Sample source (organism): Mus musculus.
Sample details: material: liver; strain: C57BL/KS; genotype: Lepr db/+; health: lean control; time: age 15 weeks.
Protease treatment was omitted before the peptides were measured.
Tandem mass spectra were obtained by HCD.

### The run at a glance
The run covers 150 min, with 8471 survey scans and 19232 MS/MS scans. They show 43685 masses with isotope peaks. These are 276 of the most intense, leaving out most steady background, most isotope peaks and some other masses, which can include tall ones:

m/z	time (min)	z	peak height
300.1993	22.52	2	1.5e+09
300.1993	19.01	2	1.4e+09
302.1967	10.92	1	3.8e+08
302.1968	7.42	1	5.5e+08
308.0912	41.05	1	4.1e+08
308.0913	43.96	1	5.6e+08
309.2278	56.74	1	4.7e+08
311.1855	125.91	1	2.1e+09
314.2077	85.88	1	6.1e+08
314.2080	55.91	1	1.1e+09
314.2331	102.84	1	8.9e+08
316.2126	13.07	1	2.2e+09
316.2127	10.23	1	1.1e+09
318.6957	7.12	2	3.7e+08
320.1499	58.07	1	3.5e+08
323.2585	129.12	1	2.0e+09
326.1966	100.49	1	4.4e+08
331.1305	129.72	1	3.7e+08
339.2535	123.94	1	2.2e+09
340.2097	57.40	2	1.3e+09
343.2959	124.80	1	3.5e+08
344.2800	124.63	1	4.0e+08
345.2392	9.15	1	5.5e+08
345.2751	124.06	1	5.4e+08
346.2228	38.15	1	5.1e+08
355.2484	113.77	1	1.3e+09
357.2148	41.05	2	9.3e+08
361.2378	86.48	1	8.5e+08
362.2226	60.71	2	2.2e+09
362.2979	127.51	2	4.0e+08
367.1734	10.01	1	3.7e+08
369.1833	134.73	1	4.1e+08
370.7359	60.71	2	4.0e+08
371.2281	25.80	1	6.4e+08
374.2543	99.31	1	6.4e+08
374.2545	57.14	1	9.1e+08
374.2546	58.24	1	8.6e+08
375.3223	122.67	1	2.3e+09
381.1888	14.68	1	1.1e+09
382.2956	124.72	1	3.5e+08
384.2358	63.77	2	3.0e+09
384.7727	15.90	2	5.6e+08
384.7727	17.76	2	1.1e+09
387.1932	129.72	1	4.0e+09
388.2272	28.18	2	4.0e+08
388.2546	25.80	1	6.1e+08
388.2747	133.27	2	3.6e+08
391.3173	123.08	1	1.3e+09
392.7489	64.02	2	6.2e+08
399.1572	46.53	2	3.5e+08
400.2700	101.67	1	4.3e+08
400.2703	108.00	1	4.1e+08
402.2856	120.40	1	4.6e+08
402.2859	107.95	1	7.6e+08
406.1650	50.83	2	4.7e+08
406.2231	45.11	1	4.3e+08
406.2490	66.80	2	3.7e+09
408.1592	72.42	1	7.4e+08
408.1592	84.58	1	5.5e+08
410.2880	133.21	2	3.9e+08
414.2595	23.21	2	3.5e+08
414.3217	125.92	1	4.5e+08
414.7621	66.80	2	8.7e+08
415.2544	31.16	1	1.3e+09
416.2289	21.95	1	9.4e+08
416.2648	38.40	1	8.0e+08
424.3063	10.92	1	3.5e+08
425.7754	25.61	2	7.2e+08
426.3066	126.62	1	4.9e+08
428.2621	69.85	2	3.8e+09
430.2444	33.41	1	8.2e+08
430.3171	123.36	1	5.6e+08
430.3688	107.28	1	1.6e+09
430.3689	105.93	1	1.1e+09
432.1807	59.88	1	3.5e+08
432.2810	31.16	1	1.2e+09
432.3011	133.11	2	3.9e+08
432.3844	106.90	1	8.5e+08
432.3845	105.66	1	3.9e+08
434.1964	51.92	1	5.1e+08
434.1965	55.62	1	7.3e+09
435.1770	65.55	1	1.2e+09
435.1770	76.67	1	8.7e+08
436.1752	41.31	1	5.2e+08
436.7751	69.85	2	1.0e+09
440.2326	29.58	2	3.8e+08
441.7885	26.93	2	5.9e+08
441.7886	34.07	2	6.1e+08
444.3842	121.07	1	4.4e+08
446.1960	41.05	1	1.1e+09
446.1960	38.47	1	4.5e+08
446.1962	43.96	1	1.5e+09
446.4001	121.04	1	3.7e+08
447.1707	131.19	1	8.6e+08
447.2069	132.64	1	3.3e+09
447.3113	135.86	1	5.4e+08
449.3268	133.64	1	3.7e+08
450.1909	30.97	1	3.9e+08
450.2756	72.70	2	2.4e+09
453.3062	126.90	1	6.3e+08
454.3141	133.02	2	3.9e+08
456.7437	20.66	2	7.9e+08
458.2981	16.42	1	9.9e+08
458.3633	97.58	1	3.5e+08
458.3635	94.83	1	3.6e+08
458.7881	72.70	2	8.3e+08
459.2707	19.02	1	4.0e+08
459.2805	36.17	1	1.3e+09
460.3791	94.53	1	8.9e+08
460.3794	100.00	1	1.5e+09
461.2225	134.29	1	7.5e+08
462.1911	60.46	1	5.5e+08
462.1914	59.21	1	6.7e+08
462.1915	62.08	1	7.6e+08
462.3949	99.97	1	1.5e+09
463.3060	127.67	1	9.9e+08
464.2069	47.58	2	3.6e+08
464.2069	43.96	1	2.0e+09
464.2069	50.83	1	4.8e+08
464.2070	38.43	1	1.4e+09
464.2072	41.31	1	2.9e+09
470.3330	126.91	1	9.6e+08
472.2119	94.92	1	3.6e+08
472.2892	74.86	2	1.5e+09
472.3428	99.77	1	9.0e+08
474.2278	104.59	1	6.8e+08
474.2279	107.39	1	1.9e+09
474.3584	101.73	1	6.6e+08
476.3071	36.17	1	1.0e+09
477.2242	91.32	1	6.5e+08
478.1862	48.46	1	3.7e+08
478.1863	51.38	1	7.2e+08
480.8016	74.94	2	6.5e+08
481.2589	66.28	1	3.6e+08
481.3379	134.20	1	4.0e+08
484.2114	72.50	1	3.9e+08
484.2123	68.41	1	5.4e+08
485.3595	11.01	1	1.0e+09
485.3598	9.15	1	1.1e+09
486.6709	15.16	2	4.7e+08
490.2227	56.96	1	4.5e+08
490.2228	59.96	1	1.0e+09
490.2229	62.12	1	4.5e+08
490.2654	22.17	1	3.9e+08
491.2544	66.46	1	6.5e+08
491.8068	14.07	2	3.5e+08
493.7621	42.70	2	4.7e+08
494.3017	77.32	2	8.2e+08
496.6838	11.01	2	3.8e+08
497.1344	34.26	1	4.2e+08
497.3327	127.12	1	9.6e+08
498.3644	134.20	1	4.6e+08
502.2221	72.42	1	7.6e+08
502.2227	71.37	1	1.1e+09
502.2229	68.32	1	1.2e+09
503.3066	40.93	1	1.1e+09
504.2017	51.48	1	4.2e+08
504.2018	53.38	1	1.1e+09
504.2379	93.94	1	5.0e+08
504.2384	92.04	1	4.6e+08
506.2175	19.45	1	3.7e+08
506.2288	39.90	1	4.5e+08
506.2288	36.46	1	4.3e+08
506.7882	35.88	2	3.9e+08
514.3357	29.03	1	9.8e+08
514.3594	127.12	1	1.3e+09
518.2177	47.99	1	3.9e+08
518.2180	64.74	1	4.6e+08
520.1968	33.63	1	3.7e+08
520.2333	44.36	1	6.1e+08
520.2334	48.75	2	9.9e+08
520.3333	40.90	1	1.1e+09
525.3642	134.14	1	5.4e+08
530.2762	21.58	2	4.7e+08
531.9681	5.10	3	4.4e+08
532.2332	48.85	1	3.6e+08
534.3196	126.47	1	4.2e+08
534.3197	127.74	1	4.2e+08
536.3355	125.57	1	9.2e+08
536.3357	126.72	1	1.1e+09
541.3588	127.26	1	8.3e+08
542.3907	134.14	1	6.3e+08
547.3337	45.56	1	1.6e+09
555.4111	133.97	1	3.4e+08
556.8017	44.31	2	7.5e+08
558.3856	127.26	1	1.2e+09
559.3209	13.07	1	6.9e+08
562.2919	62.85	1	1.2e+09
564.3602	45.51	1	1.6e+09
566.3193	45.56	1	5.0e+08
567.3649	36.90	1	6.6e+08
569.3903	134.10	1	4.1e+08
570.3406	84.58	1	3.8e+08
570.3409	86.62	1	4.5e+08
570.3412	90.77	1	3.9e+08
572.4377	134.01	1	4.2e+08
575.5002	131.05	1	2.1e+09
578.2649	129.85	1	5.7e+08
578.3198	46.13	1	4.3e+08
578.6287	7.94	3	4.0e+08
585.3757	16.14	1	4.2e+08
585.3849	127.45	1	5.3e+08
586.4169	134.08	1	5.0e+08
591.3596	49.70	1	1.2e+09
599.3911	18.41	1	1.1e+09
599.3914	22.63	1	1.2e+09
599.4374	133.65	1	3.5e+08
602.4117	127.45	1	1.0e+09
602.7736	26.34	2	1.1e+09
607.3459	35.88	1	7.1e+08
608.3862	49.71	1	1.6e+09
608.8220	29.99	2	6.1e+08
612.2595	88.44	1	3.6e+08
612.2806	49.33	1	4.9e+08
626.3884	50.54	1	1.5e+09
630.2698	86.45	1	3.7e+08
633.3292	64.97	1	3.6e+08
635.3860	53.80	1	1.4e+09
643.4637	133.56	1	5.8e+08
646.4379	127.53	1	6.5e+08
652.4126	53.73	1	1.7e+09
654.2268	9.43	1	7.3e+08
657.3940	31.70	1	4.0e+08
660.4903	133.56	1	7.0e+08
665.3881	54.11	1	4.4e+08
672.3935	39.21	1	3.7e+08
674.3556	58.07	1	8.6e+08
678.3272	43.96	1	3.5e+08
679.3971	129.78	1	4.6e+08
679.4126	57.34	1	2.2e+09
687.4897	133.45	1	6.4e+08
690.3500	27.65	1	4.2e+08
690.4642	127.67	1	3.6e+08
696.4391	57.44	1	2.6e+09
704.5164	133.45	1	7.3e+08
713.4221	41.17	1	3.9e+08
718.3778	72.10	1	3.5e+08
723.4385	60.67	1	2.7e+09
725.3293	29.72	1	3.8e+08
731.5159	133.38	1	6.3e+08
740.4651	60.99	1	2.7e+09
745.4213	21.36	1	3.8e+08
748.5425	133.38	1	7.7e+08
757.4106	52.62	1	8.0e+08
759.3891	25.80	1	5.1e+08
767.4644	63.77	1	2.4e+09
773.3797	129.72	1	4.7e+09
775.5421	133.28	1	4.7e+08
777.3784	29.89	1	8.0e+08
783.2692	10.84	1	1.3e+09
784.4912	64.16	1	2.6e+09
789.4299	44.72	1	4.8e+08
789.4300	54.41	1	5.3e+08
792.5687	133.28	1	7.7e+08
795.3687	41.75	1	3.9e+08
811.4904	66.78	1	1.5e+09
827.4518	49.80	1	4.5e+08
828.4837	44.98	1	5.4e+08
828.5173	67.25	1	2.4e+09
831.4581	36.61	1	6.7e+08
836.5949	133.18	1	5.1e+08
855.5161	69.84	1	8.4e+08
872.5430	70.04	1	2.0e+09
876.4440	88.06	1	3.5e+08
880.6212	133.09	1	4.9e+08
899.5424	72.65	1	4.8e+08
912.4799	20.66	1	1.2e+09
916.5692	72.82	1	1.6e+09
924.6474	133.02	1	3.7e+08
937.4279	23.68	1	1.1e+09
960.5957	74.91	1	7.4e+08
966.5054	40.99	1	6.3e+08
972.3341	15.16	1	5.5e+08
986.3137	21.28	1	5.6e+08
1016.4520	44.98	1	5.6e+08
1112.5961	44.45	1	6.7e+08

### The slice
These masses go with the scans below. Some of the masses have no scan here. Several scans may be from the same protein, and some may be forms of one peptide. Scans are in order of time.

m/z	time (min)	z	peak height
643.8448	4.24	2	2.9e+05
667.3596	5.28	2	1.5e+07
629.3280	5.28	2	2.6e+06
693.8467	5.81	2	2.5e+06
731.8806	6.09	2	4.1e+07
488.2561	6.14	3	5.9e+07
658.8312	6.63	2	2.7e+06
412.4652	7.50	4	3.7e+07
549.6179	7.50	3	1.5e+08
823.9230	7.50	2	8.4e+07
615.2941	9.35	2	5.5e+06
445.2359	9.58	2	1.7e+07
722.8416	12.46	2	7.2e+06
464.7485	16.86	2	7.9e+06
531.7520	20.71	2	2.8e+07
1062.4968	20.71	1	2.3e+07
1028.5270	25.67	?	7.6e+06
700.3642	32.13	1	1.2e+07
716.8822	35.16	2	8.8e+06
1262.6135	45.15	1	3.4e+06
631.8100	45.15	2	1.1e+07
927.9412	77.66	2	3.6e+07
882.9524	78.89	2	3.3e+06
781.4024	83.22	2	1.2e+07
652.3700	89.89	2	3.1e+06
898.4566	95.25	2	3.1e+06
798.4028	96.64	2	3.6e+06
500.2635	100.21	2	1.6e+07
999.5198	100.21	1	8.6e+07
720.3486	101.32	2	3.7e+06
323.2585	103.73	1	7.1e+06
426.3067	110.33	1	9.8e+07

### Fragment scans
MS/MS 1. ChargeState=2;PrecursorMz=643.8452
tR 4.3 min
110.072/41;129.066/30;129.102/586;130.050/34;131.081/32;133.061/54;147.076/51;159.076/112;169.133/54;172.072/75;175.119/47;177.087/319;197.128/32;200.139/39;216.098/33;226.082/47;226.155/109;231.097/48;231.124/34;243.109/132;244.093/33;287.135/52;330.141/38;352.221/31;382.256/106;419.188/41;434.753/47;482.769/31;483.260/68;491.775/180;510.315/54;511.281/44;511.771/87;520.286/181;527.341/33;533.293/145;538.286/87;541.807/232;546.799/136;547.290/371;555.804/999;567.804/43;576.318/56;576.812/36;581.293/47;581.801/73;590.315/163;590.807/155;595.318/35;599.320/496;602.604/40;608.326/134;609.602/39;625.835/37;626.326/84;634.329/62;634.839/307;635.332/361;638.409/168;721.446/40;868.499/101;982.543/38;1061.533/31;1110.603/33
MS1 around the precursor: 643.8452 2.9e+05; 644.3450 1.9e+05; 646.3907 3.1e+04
Peptide: PKRQKTENGASA
Assignment confidence: 99%
Peaks accounted for: internal-GA 129.066, y2-H2O+ 159.076, internal-NG 172.072, y2+ 177.087, internal-GAS 216.098, internal-EN-H2O 226.082, b2+ 226.155, internal-TE 231.097, internal-NGA 243.109, internal-EN 244.093, y4-H2O+ 287.135, internal-NGAS 330.141, b3+ 382.256, y5+ 419.188, b7++ 434.753, b8-H2O++ 482.769, b8-NH3++ 483.260, b8++ 491.775, b4+ 510.315, b9-H2O++ 511.281, b9-NH3++ 511.771, b9++ 520.286, b10-H2O++ 546.799, b10-NH3++ 547.290, b10++ 555.804, b11-H2O++ 590.315, b11-NH3++ 590.807, y11++ 595.318, b11++ 599.320, p-H2O++ 634.839, p-NH3++ 635.332, b5+ 638.409, b6-H2O+ 721.446, b7+ 868.499, b8+ 982.543, y10+ 1061.533, b10+ 1110.603

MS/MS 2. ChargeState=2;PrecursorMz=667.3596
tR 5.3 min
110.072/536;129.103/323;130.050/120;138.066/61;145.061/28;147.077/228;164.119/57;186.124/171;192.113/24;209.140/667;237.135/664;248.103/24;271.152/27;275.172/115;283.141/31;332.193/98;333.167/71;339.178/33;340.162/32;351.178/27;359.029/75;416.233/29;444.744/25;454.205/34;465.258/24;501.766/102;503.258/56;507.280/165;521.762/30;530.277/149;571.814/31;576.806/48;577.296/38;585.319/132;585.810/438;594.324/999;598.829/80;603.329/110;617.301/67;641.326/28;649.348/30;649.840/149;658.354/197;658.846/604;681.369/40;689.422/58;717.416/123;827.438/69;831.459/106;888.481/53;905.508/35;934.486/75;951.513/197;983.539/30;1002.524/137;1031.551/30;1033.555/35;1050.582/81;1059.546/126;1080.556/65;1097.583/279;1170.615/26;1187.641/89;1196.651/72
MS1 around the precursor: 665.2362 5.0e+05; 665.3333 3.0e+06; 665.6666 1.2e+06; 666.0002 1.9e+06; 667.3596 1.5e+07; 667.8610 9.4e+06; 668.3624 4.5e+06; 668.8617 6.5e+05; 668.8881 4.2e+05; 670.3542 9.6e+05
Peptide: HVNRPINGNGKQ
Assignment confidence: 99%
Peaks accounted for: imm. H 110.072, y1-NH3+ 130.050, y1+ 147.077, internal-GK 186.124, a2+ 209.140, b2+ 237.135, internal-NR 271.152, y2+ 275.172, y3+ 332.193, b3-H2O+ 333.167, b3+ 351.178, b7++ 416.233, b8++ 444.744, b9++ 501.766, y5+ 503.258, b4+ 507.280, b10-NH3++ 521.762, b10++ 530.277, b11-H2O++ 585.319, b11-NH3++ 585.810, b11++ 594.324, y11++ 598.829, y6+ 617.301, p-H2O++ 658.354, p-NH3++ 658.846, a6+ 689.422, b6+ 717.416, y8+ 827.438, b7+ 831.459, b8+ 888.481, y9+ 983.539, b9+ 1002.524, a10+ 1031.551, b10+ 1059.546, y10-NH3+ 1080.556, y10+ 1097.583, b11-NH3+ 1170.615, b11+ 1187.641, y11+ 1196.651

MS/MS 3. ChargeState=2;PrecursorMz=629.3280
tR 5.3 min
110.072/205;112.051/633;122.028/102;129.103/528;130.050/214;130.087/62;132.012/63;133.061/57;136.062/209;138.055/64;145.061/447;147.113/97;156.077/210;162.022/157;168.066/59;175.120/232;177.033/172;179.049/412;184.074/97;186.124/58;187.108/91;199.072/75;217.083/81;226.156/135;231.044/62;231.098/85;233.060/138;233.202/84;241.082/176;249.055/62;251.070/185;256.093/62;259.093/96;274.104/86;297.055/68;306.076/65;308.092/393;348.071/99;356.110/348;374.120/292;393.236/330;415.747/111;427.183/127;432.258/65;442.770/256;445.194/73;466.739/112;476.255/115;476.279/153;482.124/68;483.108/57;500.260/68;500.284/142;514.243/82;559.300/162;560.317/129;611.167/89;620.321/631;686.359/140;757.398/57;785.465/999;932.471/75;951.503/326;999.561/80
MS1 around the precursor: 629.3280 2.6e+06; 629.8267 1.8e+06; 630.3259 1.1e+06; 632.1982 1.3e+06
Peptide: EEDVPKQKER
Assignment confidence: 99%
Peaks accounted for: y1+ 175.120, a2+ 231.098, b2-H2O+ 241.082, b2+ 259.093, b3-H2O+ 356.110, b3+ 374.120, y6++ 393.236, y3+ 432.258, y7++ 442.770, y8++ 500.284, y4+ 560.317, p-H2O++ 620.321, y6+ 785.465, y8+ 999.561

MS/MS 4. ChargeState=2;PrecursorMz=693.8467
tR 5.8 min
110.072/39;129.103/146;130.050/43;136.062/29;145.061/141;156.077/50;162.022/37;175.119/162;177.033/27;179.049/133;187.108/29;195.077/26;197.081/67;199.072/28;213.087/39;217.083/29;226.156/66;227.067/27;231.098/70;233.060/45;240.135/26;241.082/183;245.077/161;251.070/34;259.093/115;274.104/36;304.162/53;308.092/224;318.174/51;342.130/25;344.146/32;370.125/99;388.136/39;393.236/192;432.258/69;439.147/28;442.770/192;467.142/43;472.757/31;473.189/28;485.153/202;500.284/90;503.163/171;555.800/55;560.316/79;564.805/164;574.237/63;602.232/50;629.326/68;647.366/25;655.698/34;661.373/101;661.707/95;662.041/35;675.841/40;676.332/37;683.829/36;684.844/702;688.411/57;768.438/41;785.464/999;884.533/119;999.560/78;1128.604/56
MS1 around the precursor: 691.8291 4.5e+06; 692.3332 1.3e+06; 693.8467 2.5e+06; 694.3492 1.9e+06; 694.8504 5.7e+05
Relative to scan 3, this peptide measures about 129.04 Da heavier. Shared peaks include that scan's y1+, y3+, y4+, y6+, y6++, y7++, y8+ and y8++. Shifted by that mass: that scan's b3+ to 503.163 (b4+ here).
Peptide: EEEDVPKQKER
Assignment confidence: 99%
Peaks accounted for: y1+ 175.119, internal-ED-CO 217.083, internal-PK 226.156, internal-ED-H2O 227.067, a2+ 231.098, b2-H2O+ 241.082, internal-ED 245.077, b2+ 259.093, y2+ 304.162, internal-EDV 344.146, b3-H2O+ 370.125, b3+ 388.136, y6++ 393.236, y3+ 432.258, y7++ 442.770, internal-EEDV 473.189, b4-H2O+ 485.153, y8++ 500.284, b4+ 503.163, y9-H2O++ 555.800, y4+ 560.316, y9++ 564.805, a5+ 574.237, b5+ 602.232, y10++ 629.326, p-H2O++ 684.844, y5+ 688.411, y6-NH3+ 768.438, y6+ 785.464, y7+ 884.533, y8+ 999.560, y9+ 1128.604

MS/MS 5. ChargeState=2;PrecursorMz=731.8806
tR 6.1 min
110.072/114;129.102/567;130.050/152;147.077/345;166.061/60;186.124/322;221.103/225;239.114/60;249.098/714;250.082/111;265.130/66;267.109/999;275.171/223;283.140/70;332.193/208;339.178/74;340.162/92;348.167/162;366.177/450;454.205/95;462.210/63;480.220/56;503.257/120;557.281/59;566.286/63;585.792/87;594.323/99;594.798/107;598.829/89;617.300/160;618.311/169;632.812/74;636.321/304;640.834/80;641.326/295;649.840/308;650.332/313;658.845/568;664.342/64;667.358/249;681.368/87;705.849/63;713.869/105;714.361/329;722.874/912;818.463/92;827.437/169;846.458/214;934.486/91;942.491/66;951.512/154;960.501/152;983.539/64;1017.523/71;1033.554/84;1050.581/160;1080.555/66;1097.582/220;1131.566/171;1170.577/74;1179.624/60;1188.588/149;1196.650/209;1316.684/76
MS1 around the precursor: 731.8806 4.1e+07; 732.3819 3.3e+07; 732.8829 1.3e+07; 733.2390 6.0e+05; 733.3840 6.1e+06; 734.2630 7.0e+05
Against scan 2, the neutral mass is about 129.04 Da heavier. Recurring here: that scan's y3+, y5+, y6+, y8+, y9+, y10+, y11+ and y11++. Shifted by that mass: that scan's b2+ to 366.177 (b3+ here), b3+ to 480.220 (b4+ here), b4+ to 636.321 (b5+ here), b6+ to 846.458 (b7+ here), b7+ to 960.501 (b8+ here).
Peptide: EHVNRPINGNGKQ
Assignment confidence: 99%
Peaks accounted for: imm. H 110.072, y1-NH3+ 130.050, y1+ 147.077, internal-GK 186.124, a2+ 239.114, b2-H2O+ 249.098, b2+ 267.109, y2+ 275.171, y3+ 332.193, b3-H2O+ 348.167, b3+ 366.177, b4-H2O+ 462.210, b4+ 480.220, y5+ 503.257, b10-H2O++ 557.281, b10++ 566.286, b11-H2O++ 585.792, b11++ 594.798, y11++ 598.829, y6+ 617.300, b5-H2O+ 618.311, b5+ 636.321, b12-H2O++ 649.840, b12-NH3++ 650.332, b12++ 658.845, y12++ 667.358, p-H2O++ 722.874, a7+ 818.463, y8+ 827.437, b7+ 846.458, b8-H2O+ 942.491, b8+ 960.501, y9+ 983.539, b9+ 1017.523, y10-NH3+ 1080.555, y10+ 1097.582, b10+ 1131.566, b11-H2O+ 1170.577, y11-NH3+ 1179.624, b11+ 1188.588, y11+ 1196.650, b12+ 1316.684

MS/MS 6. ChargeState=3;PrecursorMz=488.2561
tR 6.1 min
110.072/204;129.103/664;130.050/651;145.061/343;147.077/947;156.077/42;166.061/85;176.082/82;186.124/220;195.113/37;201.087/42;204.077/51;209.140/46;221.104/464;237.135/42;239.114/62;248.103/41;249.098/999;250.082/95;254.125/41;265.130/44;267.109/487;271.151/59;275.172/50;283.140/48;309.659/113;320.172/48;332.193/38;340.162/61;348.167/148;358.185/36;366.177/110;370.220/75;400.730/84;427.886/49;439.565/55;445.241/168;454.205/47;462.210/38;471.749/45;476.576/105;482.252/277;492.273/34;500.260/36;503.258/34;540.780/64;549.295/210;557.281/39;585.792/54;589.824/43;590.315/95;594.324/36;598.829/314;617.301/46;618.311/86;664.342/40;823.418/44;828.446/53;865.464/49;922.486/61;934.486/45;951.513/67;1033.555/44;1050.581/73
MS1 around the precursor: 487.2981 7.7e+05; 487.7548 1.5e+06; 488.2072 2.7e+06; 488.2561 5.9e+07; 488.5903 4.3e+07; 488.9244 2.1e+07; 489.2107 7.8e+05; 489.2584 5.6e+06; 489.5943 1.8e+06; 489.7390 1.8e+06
The same neutral mass as scan 5, at another charge and at about the same time. The peaks in common include that scan's b2+, b3+, y1+, y2+, y3+, y5+, y6+ and y11++.
Peptide: EHVNRPINGNGKQ
Assignment confidence: 99%
Peaks accounted for: imm. H 110.072, y1-NH3+ 130.050, y1+ 147.077, internal-GK 186.124, internal-HV-CO 209.140, internal-HV 237.135, a2+ 239.114, b2-H2O+ 249.098, b2+ 267.109, internal-NR 271.151, y2+ 275.172, b5-H2O++ 309.659, y3+ 332.193, b3-H2O+ 348.167, b6-H2O++ 358.185, b3+ 366.177, internal-VNR 370.220, y12+++ 445.241, b4-H2O+ 462.210, b8-H2O++ 471.749, p-H2O+++ 482.252, y9++ 492.273, b9-H2O++ 500.260, y5+ 503.258, y10-NH3++ 540.780, y10++ 549.295, b10-H2O++ 557.281, b11-H2O++ 585.792, y11-NH3++ 590.315, y11++ 598.829, y6+ 617.301, b5-H2O+ 618.311, b7-H2O+ 828.446

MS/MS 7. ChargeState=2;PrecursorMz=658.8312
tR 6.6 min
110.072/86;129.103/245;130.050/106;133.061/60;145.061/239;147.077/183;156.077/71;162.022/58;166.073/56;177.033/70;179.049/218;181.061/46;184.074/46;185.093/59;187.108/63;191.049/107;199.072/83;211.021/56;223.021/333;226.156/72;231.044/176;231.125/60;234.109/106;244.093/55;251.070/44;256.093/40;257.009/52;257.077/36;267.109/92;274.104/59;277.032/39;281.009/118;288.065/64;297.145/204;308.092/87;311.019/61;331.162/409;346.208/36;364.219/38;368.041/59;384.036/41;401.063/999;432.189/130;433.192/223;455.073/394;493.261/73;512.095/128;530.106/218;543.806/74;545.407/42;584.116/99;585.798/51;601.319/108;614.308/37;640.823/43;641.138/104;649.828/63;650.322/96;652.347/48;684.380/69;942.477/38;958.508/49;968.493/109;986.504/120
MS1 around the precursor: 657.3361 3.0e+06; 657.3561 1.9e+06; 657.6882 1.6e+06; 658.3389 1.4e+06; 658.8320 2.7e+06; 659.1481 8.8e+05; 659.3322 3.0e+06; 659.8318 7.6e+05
Peptide: DRNLGKGGSTPSQ
Assignment confidence: 90%
Peaks accounted for: y1-NH3+ 130.050, y1+ 147.077, y2+ 234.109, y3+ 331.162, b12++ 585.798, y12++ 601.319, p-H2O++ 649.828, p-NH3++ 650.322, b6+ 684.380, a10+ 958.508, b10-H2O+ 968.493, b10+ 986.504

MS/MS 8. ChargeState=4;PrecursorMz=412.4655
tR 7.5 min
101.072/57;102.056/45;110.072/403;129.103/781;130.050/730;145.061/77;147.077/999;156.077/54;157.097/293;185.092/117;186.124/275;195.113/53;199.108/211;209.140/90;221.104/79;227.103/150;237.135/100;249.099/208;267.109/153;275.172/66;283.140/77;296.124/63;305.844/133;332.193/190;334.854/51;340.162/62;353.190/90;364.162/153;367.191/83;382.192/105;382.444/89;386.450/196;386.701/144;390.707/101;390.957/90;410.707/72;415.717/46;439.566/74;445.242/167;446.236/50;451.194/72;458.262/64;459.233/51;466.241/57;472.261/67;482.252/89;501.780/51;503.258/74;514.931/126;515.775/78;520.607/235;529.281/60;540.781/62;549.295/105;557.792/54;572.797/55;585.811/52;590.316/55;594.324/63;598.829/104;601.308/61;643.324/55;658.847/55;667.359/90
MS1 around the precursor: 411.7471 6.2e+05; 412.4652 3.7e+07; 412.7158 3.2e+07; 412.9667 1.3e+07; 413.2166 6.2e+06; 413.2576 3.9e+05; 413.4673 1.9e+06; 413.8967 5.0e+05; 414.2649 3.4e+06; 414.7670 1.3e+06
Compared with scan 5, this peptide measures about 184.09 Da heavier. Recurring here: that scan's y1+, y2+, y3+, y5+, y11++ and y12++. Shifted by that mass: that scan's b2+ to 451.194 (b4+ here).
Peptide: SPEHVNRPINGNGKQ
Assignment confidence: 99%
Peaks accounted for: imm. Q 101.072, imm. E 102.056, imm. H 110.072, y1-NH3+ 130.050, y1+ 147.077, a2+ 157.097, b2+ 185.092, internal-GK 186.124, internal-PE-CO 199.108, internal-HV-CO 209.140, internal-PE 227.103, internal-HV 237.135, internal-EH-H2O 249.099, internal-EH 267.109, y2+ 275.172, b3-H2O+ 296.124, y3+ 332.193, internal-PEH 364.162, y14++++ 390.707, y14++++ iso1 390.957, b7++ 410.707, y12+++ 445.242, y4+ 446.236, b4+ 451.194, b8++ 459.233, y5+ 503.258, b9++ 515.775, y14+++ 520.607, y10-NH3++ 540.781, y10++ 549.295, b10++ 572.797, y11-NH3++ 590.316, y11++ 598.829, b11++ 601.308, y12-NH3++ 658.847, y12++ 667.359

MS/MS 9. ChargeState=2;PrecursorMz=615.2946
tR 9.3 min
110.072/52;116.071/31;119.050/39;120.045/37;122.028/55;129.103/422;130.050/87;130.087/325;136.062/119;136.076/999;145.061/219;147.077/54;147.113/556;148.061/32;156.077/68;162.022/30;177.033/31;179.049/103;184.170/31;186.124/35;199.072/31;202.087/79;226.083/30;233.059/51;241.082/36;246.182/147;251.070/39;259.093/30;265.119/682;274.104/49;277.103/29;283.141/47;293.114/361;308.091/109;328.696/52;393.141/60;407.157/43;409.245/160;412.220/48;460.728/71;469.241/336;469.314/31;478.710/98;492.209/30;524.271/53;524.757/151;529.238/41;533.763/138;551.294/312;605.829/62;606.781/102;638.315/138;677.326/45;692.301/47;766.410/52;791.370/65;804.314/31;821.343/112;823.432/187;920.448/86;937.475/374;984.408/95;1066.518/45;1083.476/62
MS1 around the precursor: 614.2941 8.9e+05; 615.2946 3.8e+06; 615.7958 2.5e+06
Peptide: YENGKNDYVK
Assignment confidence: 99%
Peaks accounted for: y1-H2O+ 129.103, y1-NH3+ 130.087, imm. Y 136.076, y1+ 147.113, internal-GK 186.124, y2+ 246.182, a2+ 265.119, b2+ 293.114, internal-NDY 393.141, b3+ 407.157, y3+ 409.245, y7++ 412.220, y8-NH3++ 460.728, y8++ 469.241, internal-NDYV 492.209, y4+ 524.271, y9-H2O++ 524.757, y9++ 533.763, p-NH3++ 606.781, y5+ 638.315, y6+ 766.410, b7-NH3+ 804.314, b7+ 821.343, y7+ 823.432, y8-NH3+ 920.448, y8+ 937.475, b8+ 984.408, y9+ 1066.518, b9+ 1083.476

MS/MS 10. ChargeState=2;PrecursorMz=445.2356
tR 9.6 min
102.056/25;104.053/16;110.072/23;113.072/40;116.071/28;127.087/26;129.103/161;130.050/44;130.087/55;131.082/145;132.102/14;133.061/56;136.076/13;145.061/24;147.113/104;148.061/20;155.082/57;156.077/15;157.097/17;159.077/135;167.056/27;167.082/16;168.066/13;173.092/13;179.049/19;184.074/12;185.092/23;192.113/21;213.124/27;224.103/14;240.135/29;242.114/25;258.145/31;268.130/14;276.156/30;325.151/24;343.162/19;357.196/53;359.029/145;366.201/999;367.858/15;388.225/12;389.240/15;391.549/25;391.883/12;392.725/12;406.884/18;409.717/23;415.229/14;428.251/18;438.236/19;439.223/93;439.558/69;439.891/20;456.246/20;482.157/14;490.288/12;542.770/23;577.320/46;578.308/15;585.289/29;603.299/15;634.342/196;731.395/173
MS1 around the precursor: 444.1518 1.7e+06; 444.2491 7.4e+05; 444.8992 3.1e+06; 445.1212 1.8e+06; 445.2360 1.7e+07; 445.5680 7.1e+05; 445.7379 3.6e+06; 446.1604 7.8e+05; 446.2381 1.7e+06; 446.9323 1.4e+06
Peptide: TGPSITSLN
Assignment confidence: 85%
Other possibilities: anything else (confidence 15%)
Peaks accounted for: a2+ 131.082, y1+ 133.061, b2+ 159.077, internal-GPS-H2O 224.103, internal-GPS 242.114, b4-H2O+ 325.151, b4+ 343.162, a5+ 428.251, b5-H2O+ 438.236, b5+ 456.246, y6+ 634.342, y7+ 731.395

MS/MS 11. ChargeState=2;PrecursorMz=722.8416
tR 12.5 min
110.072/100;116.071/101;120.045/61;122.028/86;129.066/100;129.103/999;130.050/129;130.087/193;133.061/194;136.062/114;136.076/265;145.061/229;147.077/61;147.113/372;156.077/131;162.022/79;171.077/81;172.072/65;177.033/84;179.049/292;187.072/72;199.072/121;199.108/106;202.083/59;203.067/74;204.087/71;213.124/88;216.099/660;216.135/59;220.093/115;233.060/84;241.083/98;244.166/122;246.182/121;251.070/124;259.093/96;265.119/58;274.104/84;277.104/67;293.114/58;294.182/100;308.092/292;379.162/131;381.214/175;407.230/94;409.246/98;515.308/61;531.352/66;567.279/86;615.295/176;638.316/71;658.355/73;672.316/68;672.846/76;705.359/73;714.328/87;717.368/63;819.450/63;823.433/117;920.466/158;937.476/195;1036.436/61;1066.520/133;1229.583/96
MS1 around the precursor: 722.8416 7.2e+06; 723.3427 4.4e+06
Against scan 9, this peptide measures about 215.09 Da heavier. Recurring here: scan 9's y1+, y2+, y3+, y5+, y7+, y8+ and y9+. Shifted by that mass: scan 9's b7+ to 1036.436 (b9+ here).
Peptide: TNYENGKNDYVK
Assignment confidence: 99%
Peaks accounted for: y1-H2O+ 129.103, y1-NH3+ 130.087, imm. Y 136.076, y1+ 147.113, b2-NH3+ 199.072, b2+ 216.099, y2+ 246.182, b3+ 379.162, y3+ 409.246, y10++ 615.295, y5+ 638.316, y11++ 672.316, p-NH3++ 714.328, y7+ 823.433, y8+ 937.476, b9+ 1036.436, y9+ 1066.520, y10+ 1229.583

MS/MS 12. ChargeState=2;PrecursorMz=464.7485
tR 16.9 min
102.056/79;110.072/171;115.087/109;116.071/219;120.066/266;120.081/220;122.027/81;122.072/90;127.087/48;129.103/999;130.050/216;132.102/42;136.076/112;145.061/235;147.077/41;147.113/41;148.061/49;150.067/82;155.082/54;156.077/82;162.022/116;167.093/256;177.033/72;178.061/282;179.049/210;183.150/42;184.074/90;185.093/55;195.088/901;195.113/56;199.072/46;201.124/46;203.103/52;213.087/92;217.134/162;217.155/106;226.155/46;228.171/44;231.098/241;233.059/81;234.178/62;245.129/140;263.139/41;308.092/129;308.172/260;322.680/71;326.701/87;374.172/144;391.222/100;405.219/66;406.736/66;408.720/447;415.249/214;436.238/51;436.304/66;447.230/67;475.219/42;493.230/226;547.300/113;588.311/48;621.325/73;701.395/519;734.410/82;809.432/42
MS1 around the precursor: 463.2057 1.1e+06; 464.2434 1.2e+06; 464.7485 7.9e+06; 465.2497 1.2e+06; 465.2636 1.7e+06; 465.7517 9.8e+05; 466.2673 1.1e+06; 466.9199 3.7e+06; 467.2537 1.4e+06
Peptide: GHLKPFET
Assignment confidence: 99%
Peaks accounted for: y1-H2O+ 102.056, imm. H 110.072, y1+ 120.066, imm. F 120.081, a2+ 167.093, b2+ 195.088, y2-H2O+ 231.098, b3+ 308.172, internal-PFE 374.172, b7++ 405.219, y7++ 436.238, y4-H2O+ 475.219, y4+ 493.230, y5+ 621.325, y6+ 734.410, b7+ 809.432

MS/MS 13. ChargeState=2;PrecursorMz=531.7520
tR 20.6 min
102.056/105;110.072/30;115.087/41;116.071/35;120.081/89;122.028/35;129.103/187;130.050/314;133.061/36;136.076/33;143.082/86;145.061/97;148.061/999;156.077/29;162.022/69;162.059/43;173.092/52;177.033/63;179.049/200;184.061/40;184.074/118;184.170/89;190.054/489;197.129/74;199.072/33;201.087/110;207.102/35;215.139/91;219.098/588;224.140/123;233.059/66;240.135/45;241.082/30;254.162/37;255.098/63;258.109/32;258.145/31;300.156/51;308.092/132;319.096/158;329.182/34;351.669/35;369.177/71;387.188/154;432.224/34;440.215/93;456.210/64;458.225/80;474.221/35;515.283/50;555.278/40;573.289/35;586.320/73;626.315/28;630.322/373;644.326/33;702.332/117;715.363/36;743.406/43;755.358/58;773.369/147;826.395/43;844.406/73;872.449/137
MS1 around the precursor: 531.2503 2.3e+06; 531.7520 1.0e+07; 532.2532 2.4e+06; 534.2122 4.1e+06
Peptide: (+42.01)-SEKSVEAAAE
Assignment confidence: 98%
Peaks accounted for: a1+ 102.056, internal-AA-CO 115.087, b1+ 130.050, internal-AA 143.082, y1+ 148.061, y2-H2O+ 201.087, y2+ 219.098, internal-EK-H2O 240.135, b2-H2O+ 241.082, internal-EK 258.145, internal-VEA 300.156, b6++ 351.669, b3-H2O+ 369.177, b3+ 387.188, b4-H2O+ 456.210, b9++ 458.225, b4+ 474.221, b5-H2O+ 555.278, b5+ 573.289, b6+ 702.332, b7-H2O+ 755.358, b7+ 773.369, b8-H2O+ 826.395, b8+ 844.406

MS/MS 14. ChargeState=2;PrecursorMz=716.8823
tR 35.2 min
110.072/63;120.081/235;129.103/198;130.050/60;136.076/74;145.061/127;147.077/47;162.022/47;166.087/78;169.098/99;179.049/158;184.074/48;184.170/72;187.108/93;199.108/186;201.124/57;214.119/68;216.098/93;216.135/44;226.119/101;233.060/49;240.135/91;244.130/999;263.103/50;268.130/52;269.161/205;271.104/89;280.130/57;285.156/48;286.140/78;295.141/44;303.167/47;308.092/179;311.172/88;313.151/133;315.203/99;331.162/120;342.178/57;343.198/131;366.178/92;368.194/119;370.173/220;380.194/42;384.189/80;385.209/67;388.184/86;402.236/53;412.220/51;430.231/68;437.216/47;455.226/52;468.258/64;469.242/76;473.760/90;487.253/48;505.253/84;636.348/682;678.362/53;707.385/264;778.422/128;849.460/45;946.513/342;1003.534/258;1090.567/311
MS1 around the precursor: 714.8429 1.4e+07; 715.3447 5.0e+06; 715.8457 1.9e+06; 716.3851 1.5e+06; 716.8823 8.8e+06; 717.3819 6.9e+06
Peptide: SGVVSGPAAAPAAQHL
Assignment confidence: 99%
Peaks accounted for: imm. H 110.072, b2+ 145.061, internal-PA 169.098, internal-VS 187.108, internal-AAA 214.119, a3+ 216.135, b3-H2O+ 226.119, internal-PAA 240.135, b3+ 244.130, y2+ 269.161, internal-PAAA 311.172, internal-SGPA 313.151, a4+ 315.203, b4+ 343.198, internal-PAAQ 368.194, y3-NH3+ 380.194, a5+ 402.236, b5-H2O+ 412.220, b5+ 430.231, y4+ 468.258, b6-H2O+ 469.242, y10++ 473.760, b6+ 487.253, internal-PAAQH 505.253, y6+ 636.348, y7+ 707.385, y8+ 778.422, y9+ 849.460, y10+ 946.513, y11+ 1003.534, y12+ 1090.567

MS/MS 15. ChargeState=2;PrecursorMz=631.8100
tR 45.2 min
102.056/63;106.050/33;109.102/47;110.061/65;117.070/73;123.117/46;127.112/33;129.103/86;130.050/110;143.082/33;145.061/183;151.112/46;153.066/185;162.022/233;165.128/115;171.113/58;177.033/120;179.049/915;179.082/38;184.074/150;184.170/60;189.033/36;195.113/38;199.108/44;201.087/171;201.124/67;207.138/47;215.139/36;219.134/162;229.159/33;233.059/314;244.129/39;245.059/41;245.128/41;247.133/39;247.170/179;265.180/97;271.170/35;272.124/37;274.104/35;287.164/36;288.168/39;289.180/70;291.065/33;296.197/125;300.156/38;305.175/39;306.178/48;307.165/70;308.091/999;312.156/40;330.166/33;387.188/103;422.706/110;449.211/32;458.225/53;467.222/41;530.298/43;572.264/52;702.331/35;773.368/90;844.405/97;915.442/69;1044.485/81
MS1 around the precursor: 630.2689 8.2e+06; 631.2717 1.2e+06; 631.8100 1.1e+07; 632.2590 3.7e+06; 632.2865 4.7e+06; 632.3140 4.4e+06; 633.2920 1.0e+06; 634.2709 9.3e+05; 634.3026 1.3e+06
Against scan 13, this peptide measures about 200.12 Da heavier. Shared peaks include scan 13's b1+, b3+, b6+, b7+, b8+ and b9++.
Peptide: (+42.01)-SEKSVEAAAELS
Assignment confidence: 99%
Peaks accounted for: a1+ 102.056, y1+ 106.050, b1+ 130.050, y2-H2O+ 201.124, y2+ 219.134, y3-H2O+ 330.166, b3+ 387.188, b8++ 422.706, b9++ 458.225, b6+ 702.331, b7+ 773.368, b8+ 844.405, b9+ 915.442, b10+ 1044.485

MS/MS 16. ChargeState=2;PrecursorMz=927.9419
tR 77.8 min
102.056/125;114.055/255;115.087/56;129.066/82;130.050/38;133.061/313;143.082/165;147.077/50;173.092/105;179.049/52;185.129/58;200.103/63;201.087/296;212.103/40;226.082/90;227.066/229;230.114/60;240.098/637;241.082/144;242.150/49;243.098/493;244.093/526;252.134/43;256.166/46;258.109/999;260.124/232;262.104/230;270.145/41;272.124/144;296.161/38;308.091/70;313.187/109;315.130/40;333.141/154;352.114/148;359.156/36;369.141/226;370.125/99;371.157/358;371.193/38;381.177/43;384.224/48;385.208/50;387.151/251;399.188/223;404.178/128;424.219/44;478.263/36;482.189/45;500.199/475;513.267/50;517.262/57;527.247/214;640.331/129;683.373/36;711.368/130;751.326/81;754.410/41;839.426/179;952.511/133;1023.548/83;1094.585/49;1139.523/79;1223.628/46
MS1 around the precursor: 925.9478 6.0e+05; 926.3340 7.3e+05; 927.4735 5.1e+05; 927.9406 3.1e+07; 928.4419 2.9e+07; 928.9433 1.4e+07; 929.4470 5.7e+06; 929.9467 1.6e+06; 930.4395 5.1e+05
Peptide: (+42.01)-AEQEPTAEQLAQIAAEN
Assignment confidence: 99%
Peaks accounted for: imm. E 102.056, b1+ 114.055, y1+ 133.061, b2+ 243.098, y2-H2O+ 244.093, internal-PTA-H2O 252.134, internal-IAA 256.166, y2+ 262.104, internal-PTA 270.145, internal-AAE 272.124, internal-QLA 313.187, y3-H2O+ 315.130, y3+ 333.141, b3+ 371.157, internal-EQL 371.193, internal-AQIA 384.224, internal-IAAE 385.208, y4-NH3+ 387.151, internal-EPTA 399.188, y4+ 404.178, b4-H2O+ 482.189, b4+ 500.199, y5+ 517.262, internal-PTAEQ 527.247, internal-PTAEQL 640.331, b7-H2O+ 751.326, b10+ 1139.523

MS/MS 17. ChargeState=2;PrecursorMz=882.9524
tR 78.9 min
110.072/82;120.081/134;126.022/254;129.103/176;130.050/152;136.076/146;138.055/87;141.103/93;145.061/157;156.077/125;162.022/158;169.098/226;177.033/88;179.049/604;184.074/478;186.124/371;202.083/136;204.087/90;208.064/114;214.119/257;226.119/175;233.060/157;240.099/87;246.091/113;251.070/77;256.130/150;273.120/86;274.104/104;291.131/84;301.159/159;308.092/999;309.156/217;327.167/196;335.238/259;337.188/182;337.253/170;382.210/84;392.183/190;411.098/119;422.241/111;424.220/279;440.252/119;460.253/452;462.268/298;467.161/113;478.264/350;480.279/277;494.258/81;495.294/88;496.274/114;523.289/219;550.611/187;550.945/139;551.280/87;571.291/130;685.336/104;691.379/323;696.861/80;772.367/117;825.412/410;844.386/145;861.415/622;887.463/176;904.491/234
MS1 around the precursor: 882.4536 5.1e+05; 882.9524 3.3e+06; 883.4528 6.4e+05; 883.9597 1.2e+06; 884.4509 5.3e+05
Peptide: NVPAPASPAVPQTLMNSA
Assignment confidence: 60%
Other possibilities: anything else (confidence 40%)
Peaks accounted for: a2+ 186.124, b2+ 214.119, y3-H2O+ 273.120, y3-NH3+ 274.104, y3+ 291.131, b4+ 382.210, y8-NH3+ 844.386, y8+ 861.415, b10-NH3+ 887.463, b10+ 904.491

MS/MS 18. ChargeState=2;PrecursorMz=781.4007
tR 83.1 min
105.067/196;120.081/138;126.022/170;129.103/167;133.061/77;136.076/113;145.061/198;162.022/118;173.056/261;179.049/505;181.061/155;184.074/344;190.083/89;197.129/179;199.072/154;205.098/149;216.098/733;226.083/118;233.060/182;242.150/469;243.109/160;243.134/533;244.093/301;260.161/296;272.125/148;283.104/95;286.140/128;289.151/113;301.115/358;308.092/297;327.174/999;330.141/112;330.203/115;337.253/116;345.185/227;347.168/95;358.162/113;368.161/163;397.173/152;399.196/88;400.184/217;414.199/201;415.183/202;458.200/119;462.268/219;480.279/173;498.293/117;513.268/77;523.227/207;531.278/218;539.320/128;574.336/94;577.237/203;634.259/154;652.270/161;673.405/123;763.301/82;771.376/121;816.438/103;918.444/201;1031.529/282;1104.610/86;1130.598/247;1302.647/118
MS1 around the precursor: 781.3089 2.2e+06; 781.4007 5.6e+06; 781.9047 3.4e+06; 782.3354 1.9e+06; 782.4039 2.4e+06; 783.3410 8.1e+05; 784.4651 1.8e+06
Peptide: SQNQGGKAFIVGDQI
Assignment confidence: 99%
Peaks accounted for: imm. F 120.081, b2-NH3+ 199.072, b2+ 216.098, y2-H2O+ 242.150, internal-QGG 243.109, y2-NH3+ 243.134, y2+ 260.161, internal-VGD 272.125, internal-GDQ 301.115, b3+ 330.141, y3-NH3+ 358.162, internal-VGDQ 400.184, y4-H2O+ 414.199, y4-NH3+ 415.183, b4+ 458.200, y5-H2O+ 513.268, y5+ 531.278, b8+ 771.376, b9+ 918.444, b10+ 1031.529, y11+ 1104.610, b11+ 1130.598, b13+ 1302.647

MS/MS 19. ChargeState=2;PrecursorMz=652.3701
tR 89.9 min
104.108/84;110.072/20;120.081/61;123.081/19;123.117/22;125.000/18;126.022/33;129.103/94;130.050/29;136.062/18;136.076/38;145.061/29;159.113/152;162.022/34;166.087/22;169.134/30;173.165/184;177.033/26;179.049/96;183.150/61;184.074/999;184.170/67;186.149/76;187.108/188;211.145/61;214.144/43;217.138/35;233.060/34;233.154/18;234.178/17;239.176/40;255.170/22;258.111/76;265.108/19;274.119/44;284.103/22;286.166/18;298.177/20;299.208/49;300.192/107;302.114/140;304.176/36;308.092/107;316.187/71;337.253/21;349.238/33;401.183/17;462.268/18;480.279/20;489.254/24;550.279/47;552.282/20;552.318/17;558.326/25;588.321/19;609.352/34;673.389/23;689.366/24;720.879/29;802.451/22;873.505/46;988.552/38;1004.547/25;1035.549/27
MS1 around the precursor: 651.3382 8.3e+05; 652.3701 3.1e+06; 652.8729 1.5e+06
Peptide: SVLMSLKQTPLS
Assignment confidence: 90%
Peaks accounted for: a2+ 159.113, b2+ 187.108, y3-H2O+ 298.177, b3+ 300.192, y3+ 316.187, y6+ 673.389, y8+ 873.505, b9+ 988.552, y9+ 1004.547

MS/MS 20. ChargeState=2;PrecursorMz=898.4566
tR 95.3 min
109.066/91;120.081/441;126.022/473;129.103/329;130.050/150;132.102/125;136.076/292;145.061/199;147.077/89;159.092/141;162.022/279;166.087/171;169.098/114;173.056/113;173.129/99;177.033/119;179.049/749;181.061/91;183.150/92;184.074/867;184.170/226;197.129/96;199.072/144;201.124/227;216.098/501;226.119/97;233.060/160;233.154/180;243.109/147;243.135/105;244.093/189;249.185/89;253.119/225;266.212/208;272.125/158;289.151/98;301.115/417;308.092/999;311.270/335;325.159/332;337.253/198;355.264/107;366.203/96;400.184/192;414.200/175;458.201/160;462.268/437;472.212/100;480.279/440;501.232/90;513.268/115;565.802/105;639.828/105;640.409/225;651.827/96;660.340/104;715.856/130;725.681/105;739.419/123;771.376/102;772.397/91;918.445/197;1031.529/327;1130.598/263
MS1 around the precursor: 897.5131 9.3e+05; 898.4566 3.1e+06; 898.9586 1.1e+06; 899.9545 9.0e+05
Relative to scan 18, the neutral mass is about 234.11 Da heavier. Shared peaks include that scan's b2+, b4+, b8+, b9+, b10+ and b11+.
Peptide: SQNQGGKAFIVGDQISF
Assignment confidence: 99%
Peaks accounted for: imm. F 120.081, y1+ 166.087, b2-NH3+ 199.072, b2+ 216.098, internal-QGG 243.109, y2+ 253.119, internal-VGD 272.125, internal-GDQ 301.115, y3+ 366.203, internal-VGDQ 400.184, internal-GDQI 414.200, b4+ 458.201, b11++ 565.802, b13++ 651.827, b14++ 715.856, b8+ 771.376, b15++ 772.397, b9+ 918.445, b10+ 1031.529, b11+ 1130.598

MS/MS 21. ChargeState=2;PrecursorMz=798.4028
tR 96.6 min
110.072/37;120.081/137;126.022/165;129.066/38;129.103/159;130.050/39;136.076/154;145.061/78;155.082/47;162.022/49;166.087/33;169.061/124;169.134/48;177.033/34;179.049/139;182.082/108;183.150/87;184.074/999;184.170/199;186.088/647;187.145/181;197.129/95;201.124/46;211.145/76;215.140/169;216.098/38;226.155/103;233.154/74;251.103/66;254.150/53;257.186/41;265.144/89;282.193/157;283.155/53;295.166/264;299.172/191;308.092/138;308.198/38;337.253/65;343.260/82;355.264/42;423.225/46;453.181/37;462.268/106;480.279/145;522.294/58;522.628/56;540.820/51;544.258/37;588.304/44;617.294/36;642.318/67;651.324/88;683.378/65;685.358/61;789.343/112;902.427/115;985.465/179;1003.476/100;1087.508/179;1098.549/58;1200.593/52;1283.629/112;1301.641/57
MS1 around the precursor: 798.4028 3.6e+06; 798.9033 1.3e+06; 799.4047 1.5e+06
Peptide: GQLPKFEDGDLTLY
Assignment confidence: 90%
Peaks accounted for: imm. F 120.081, imm. Y 136.076, b2-NH3+ 169.061, y1+ 182.082, b2+ 186.088, y2+ 295.166, b3+ 299.172, b10++ 544.258, internal-PKFED 617.294, b12-H2O++ 642.318, b12++ 651.324, b10+ 1087.508, b11+ 1200.593, b12-H2O+ 1283.629, b12+ 1301.641

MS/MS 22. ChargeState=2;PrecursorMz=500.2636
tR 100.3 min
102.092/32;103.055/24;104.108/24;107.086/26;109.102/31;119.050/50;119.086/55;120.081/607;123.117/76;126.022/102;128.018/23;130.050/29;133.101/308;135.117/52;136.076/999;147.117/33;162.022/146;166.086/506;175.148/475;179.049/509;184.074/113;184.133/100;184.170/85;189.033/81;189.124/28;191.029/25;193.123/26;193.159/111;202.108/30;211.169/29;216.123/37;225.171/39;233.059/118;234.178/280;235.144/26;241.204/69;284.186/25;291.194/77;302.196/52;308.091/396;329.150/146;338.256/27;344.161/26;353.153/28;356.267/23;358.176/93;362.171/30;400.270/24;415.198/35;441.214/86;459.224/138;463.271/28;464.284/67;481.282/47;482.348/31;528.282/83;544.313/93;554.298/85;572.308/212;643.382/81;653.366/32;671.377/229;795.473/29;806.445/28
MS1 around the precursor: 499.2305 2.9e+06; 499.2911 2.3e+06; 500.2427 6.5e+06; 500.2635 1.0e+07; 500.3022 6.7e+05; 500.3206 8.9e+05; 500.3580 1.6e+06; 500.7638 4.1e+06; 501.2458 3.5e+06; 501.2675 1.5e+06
Peptide: PPYTIVYF
Assignment confidence: 95%
Peaks accounted for: imm. F 120.081, imm. Y 136.076, y1+ 166.086, y2+ 329.150, internal-PYT-H2O 344.161, b3+ 358.176, internal-PYT 362.171, b4-H2O+ 441.214, b4+ 459.224, a5+ 544.313, b5-H2O+ 554.298, b5+ 572.308, a6+ 643.382, b6-H2O+ 653.366, b6+ 671.377

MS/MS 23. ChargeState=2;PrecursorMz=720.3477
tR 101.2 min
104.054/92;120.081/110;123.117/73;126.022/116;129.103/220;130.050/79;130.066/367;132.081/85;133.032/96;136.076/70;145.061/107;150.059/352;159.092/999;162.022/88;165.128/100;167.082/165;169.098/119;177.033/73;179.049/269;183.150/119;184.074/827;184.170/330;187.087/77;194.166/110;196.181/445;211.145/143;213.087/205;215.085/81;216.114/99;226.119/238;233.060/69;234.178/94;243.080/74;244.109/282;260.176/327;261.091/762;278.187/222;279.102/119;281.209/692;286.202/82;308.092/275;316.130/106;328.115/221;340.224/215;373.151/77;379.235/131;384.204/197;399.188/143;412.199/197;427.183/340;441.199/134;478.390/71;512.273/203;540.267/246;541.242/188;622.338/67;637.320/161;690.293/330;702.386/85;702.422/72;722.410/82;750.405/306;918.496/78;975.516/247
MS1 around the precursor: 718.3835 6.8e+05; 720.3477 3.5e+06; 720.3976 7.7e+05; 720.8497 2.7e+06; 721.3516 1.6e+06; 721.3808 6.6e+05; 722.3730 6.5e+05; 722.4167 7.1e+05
Peptide: IPDDVPLPAGWEM
Assignment confidence: 99%
Peaks accounted for: imm. M 104.054, y1+ 150.059, imm. W 159.092, a2+ 183.150, b2+ 211.145, internal-PAG 226.119, y2-H2O+ 261.091, y2+ 279.102, internal-PDD 328.115, internal-GWE 373.151, internal-PLPA 379.235, internal-PAGW 412.199, internal-PDDV 427.183, b4+ 441.199, a5+ 512.273, b5+ 540.267, internal-PAGWE 541.242, internal-PLPAGW 622.338, b6+ 637.320, y6+ 690.293, a7+ 722.410, b7+ 750.405, b9+ 918.496, b10+ 975.516

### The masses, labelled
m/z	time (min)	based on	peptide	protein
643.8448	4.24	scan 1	PKRQKTENGASA	Ptms
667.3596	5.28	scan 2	HVNRPINGNGKQ	Gstp1 (or a close relative)
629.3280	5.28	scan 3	EEDVPKQKER	Mrpl12
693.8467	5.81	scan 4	EEEDVPKQKER	Mrpl12
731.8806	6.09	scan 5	EHVNRPINGNGKQ	Gstp1 (or a close relative)
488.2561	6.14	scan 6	EHVNRPINGNGKQ	Gstp1 (or a close relative)
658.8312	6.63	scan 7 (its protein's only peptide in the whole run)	DRNLGKGGSTPSQ	Bad (rests on one peptide)
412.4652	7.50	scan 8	SPEHVNRPINGNGKQ	Gstp1 (or a close relative)
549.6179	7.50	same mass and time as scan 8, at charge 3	SPEHVNRPINGNGKQ	Gstp1 (or a close relative)
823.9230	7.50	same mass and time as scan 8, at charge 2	SPEHVNRPINGNGKQ	Gstp1 (or a close relative)
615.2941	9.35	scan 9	YENGKNDYVK	Gstp1 (or a close relative)
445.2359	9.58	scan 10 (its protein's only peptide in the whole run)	TGPSITSLN	Pgbd5 (rests on one peptide)
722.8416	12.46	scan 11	TNYENGKNDYVK	Gstp1
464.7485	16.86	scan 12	GHLKPFET	Gstp1 (or a close relative)
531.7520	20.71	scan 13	(+42.01)-SEKSVEAAAE	Ptms
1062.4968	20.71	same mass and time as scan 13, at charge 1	(+42.01)-SEKSVEAAAE	Ptms
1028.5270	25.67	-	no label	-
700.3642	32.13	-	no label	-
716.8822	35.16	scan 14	SGVVSGPAAAPAAQHL	Yap1
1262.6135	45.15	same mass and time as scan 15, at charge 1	(+42.01)-SEKSVEAAAELS	Ptms
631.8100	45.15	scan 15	(+42.01)-SEKSVEAAAELS	Ptms
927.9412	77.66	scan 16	(+42.01)-AEQEPTAEQLAQIAAEN	Arhgdia
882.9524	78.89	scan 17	NVPAPASPAVPQTLMNSA (uncertain)	Yap1, if the peptide is right
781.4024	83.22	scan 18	SQNQGGKAFIVGDQI	Gstp1 (or a close relative)
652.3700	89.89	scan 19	SVLMSLKQTPLS	Cltb
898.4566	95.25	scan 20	SQNQGGKAFIVGDQISF	Gstp1 (or a close relative)
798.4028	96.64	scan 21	GQLPKFEDGDLTLY	Gstp1 (or a close relative)
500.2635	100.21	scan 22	PPYTIVYF	Gstp1 (or a close relative)
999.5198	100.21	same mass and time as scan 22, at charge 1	PPYTIVYF	Gstp1 (or a close relative)
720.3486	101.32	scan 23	IPDDVPLPAGWEM	Yap1
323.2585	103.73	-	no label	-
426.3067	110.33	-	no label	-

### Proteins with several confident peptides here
- Scans 1, 13 and 15: 3 peptides of Parathymosin (Ptms, Q9D0J8). These scans cover residues 2-13 and 90-101 of its 101 residues.
- Scans 2, 5, 6, 8, 9, 11, 12, 18, 20, 21 and 22: 10 peptides of Glutathione S-transferase P 1 (Gstp1, P19157). These scans cover residues 2-9, 51-64, 110-121, 125-132, 135-151 and 196-210 of its 210 residues. 9 of the peptides could also come from a close relative.
- Scans 3 and 4: 2 peptides of Large ribosomal subunit protein bL12m (Mrpl12, Q9DB15). These scans cover residues 120-130 of its 201 residues.
- Scans 14 and 23: 2 peptides of Transcriptional coactivator YAP1 (Yap1, P46938). These scans cover residues 130-145 and 152-164 of its 488 residues. Scan 17 may belong here too.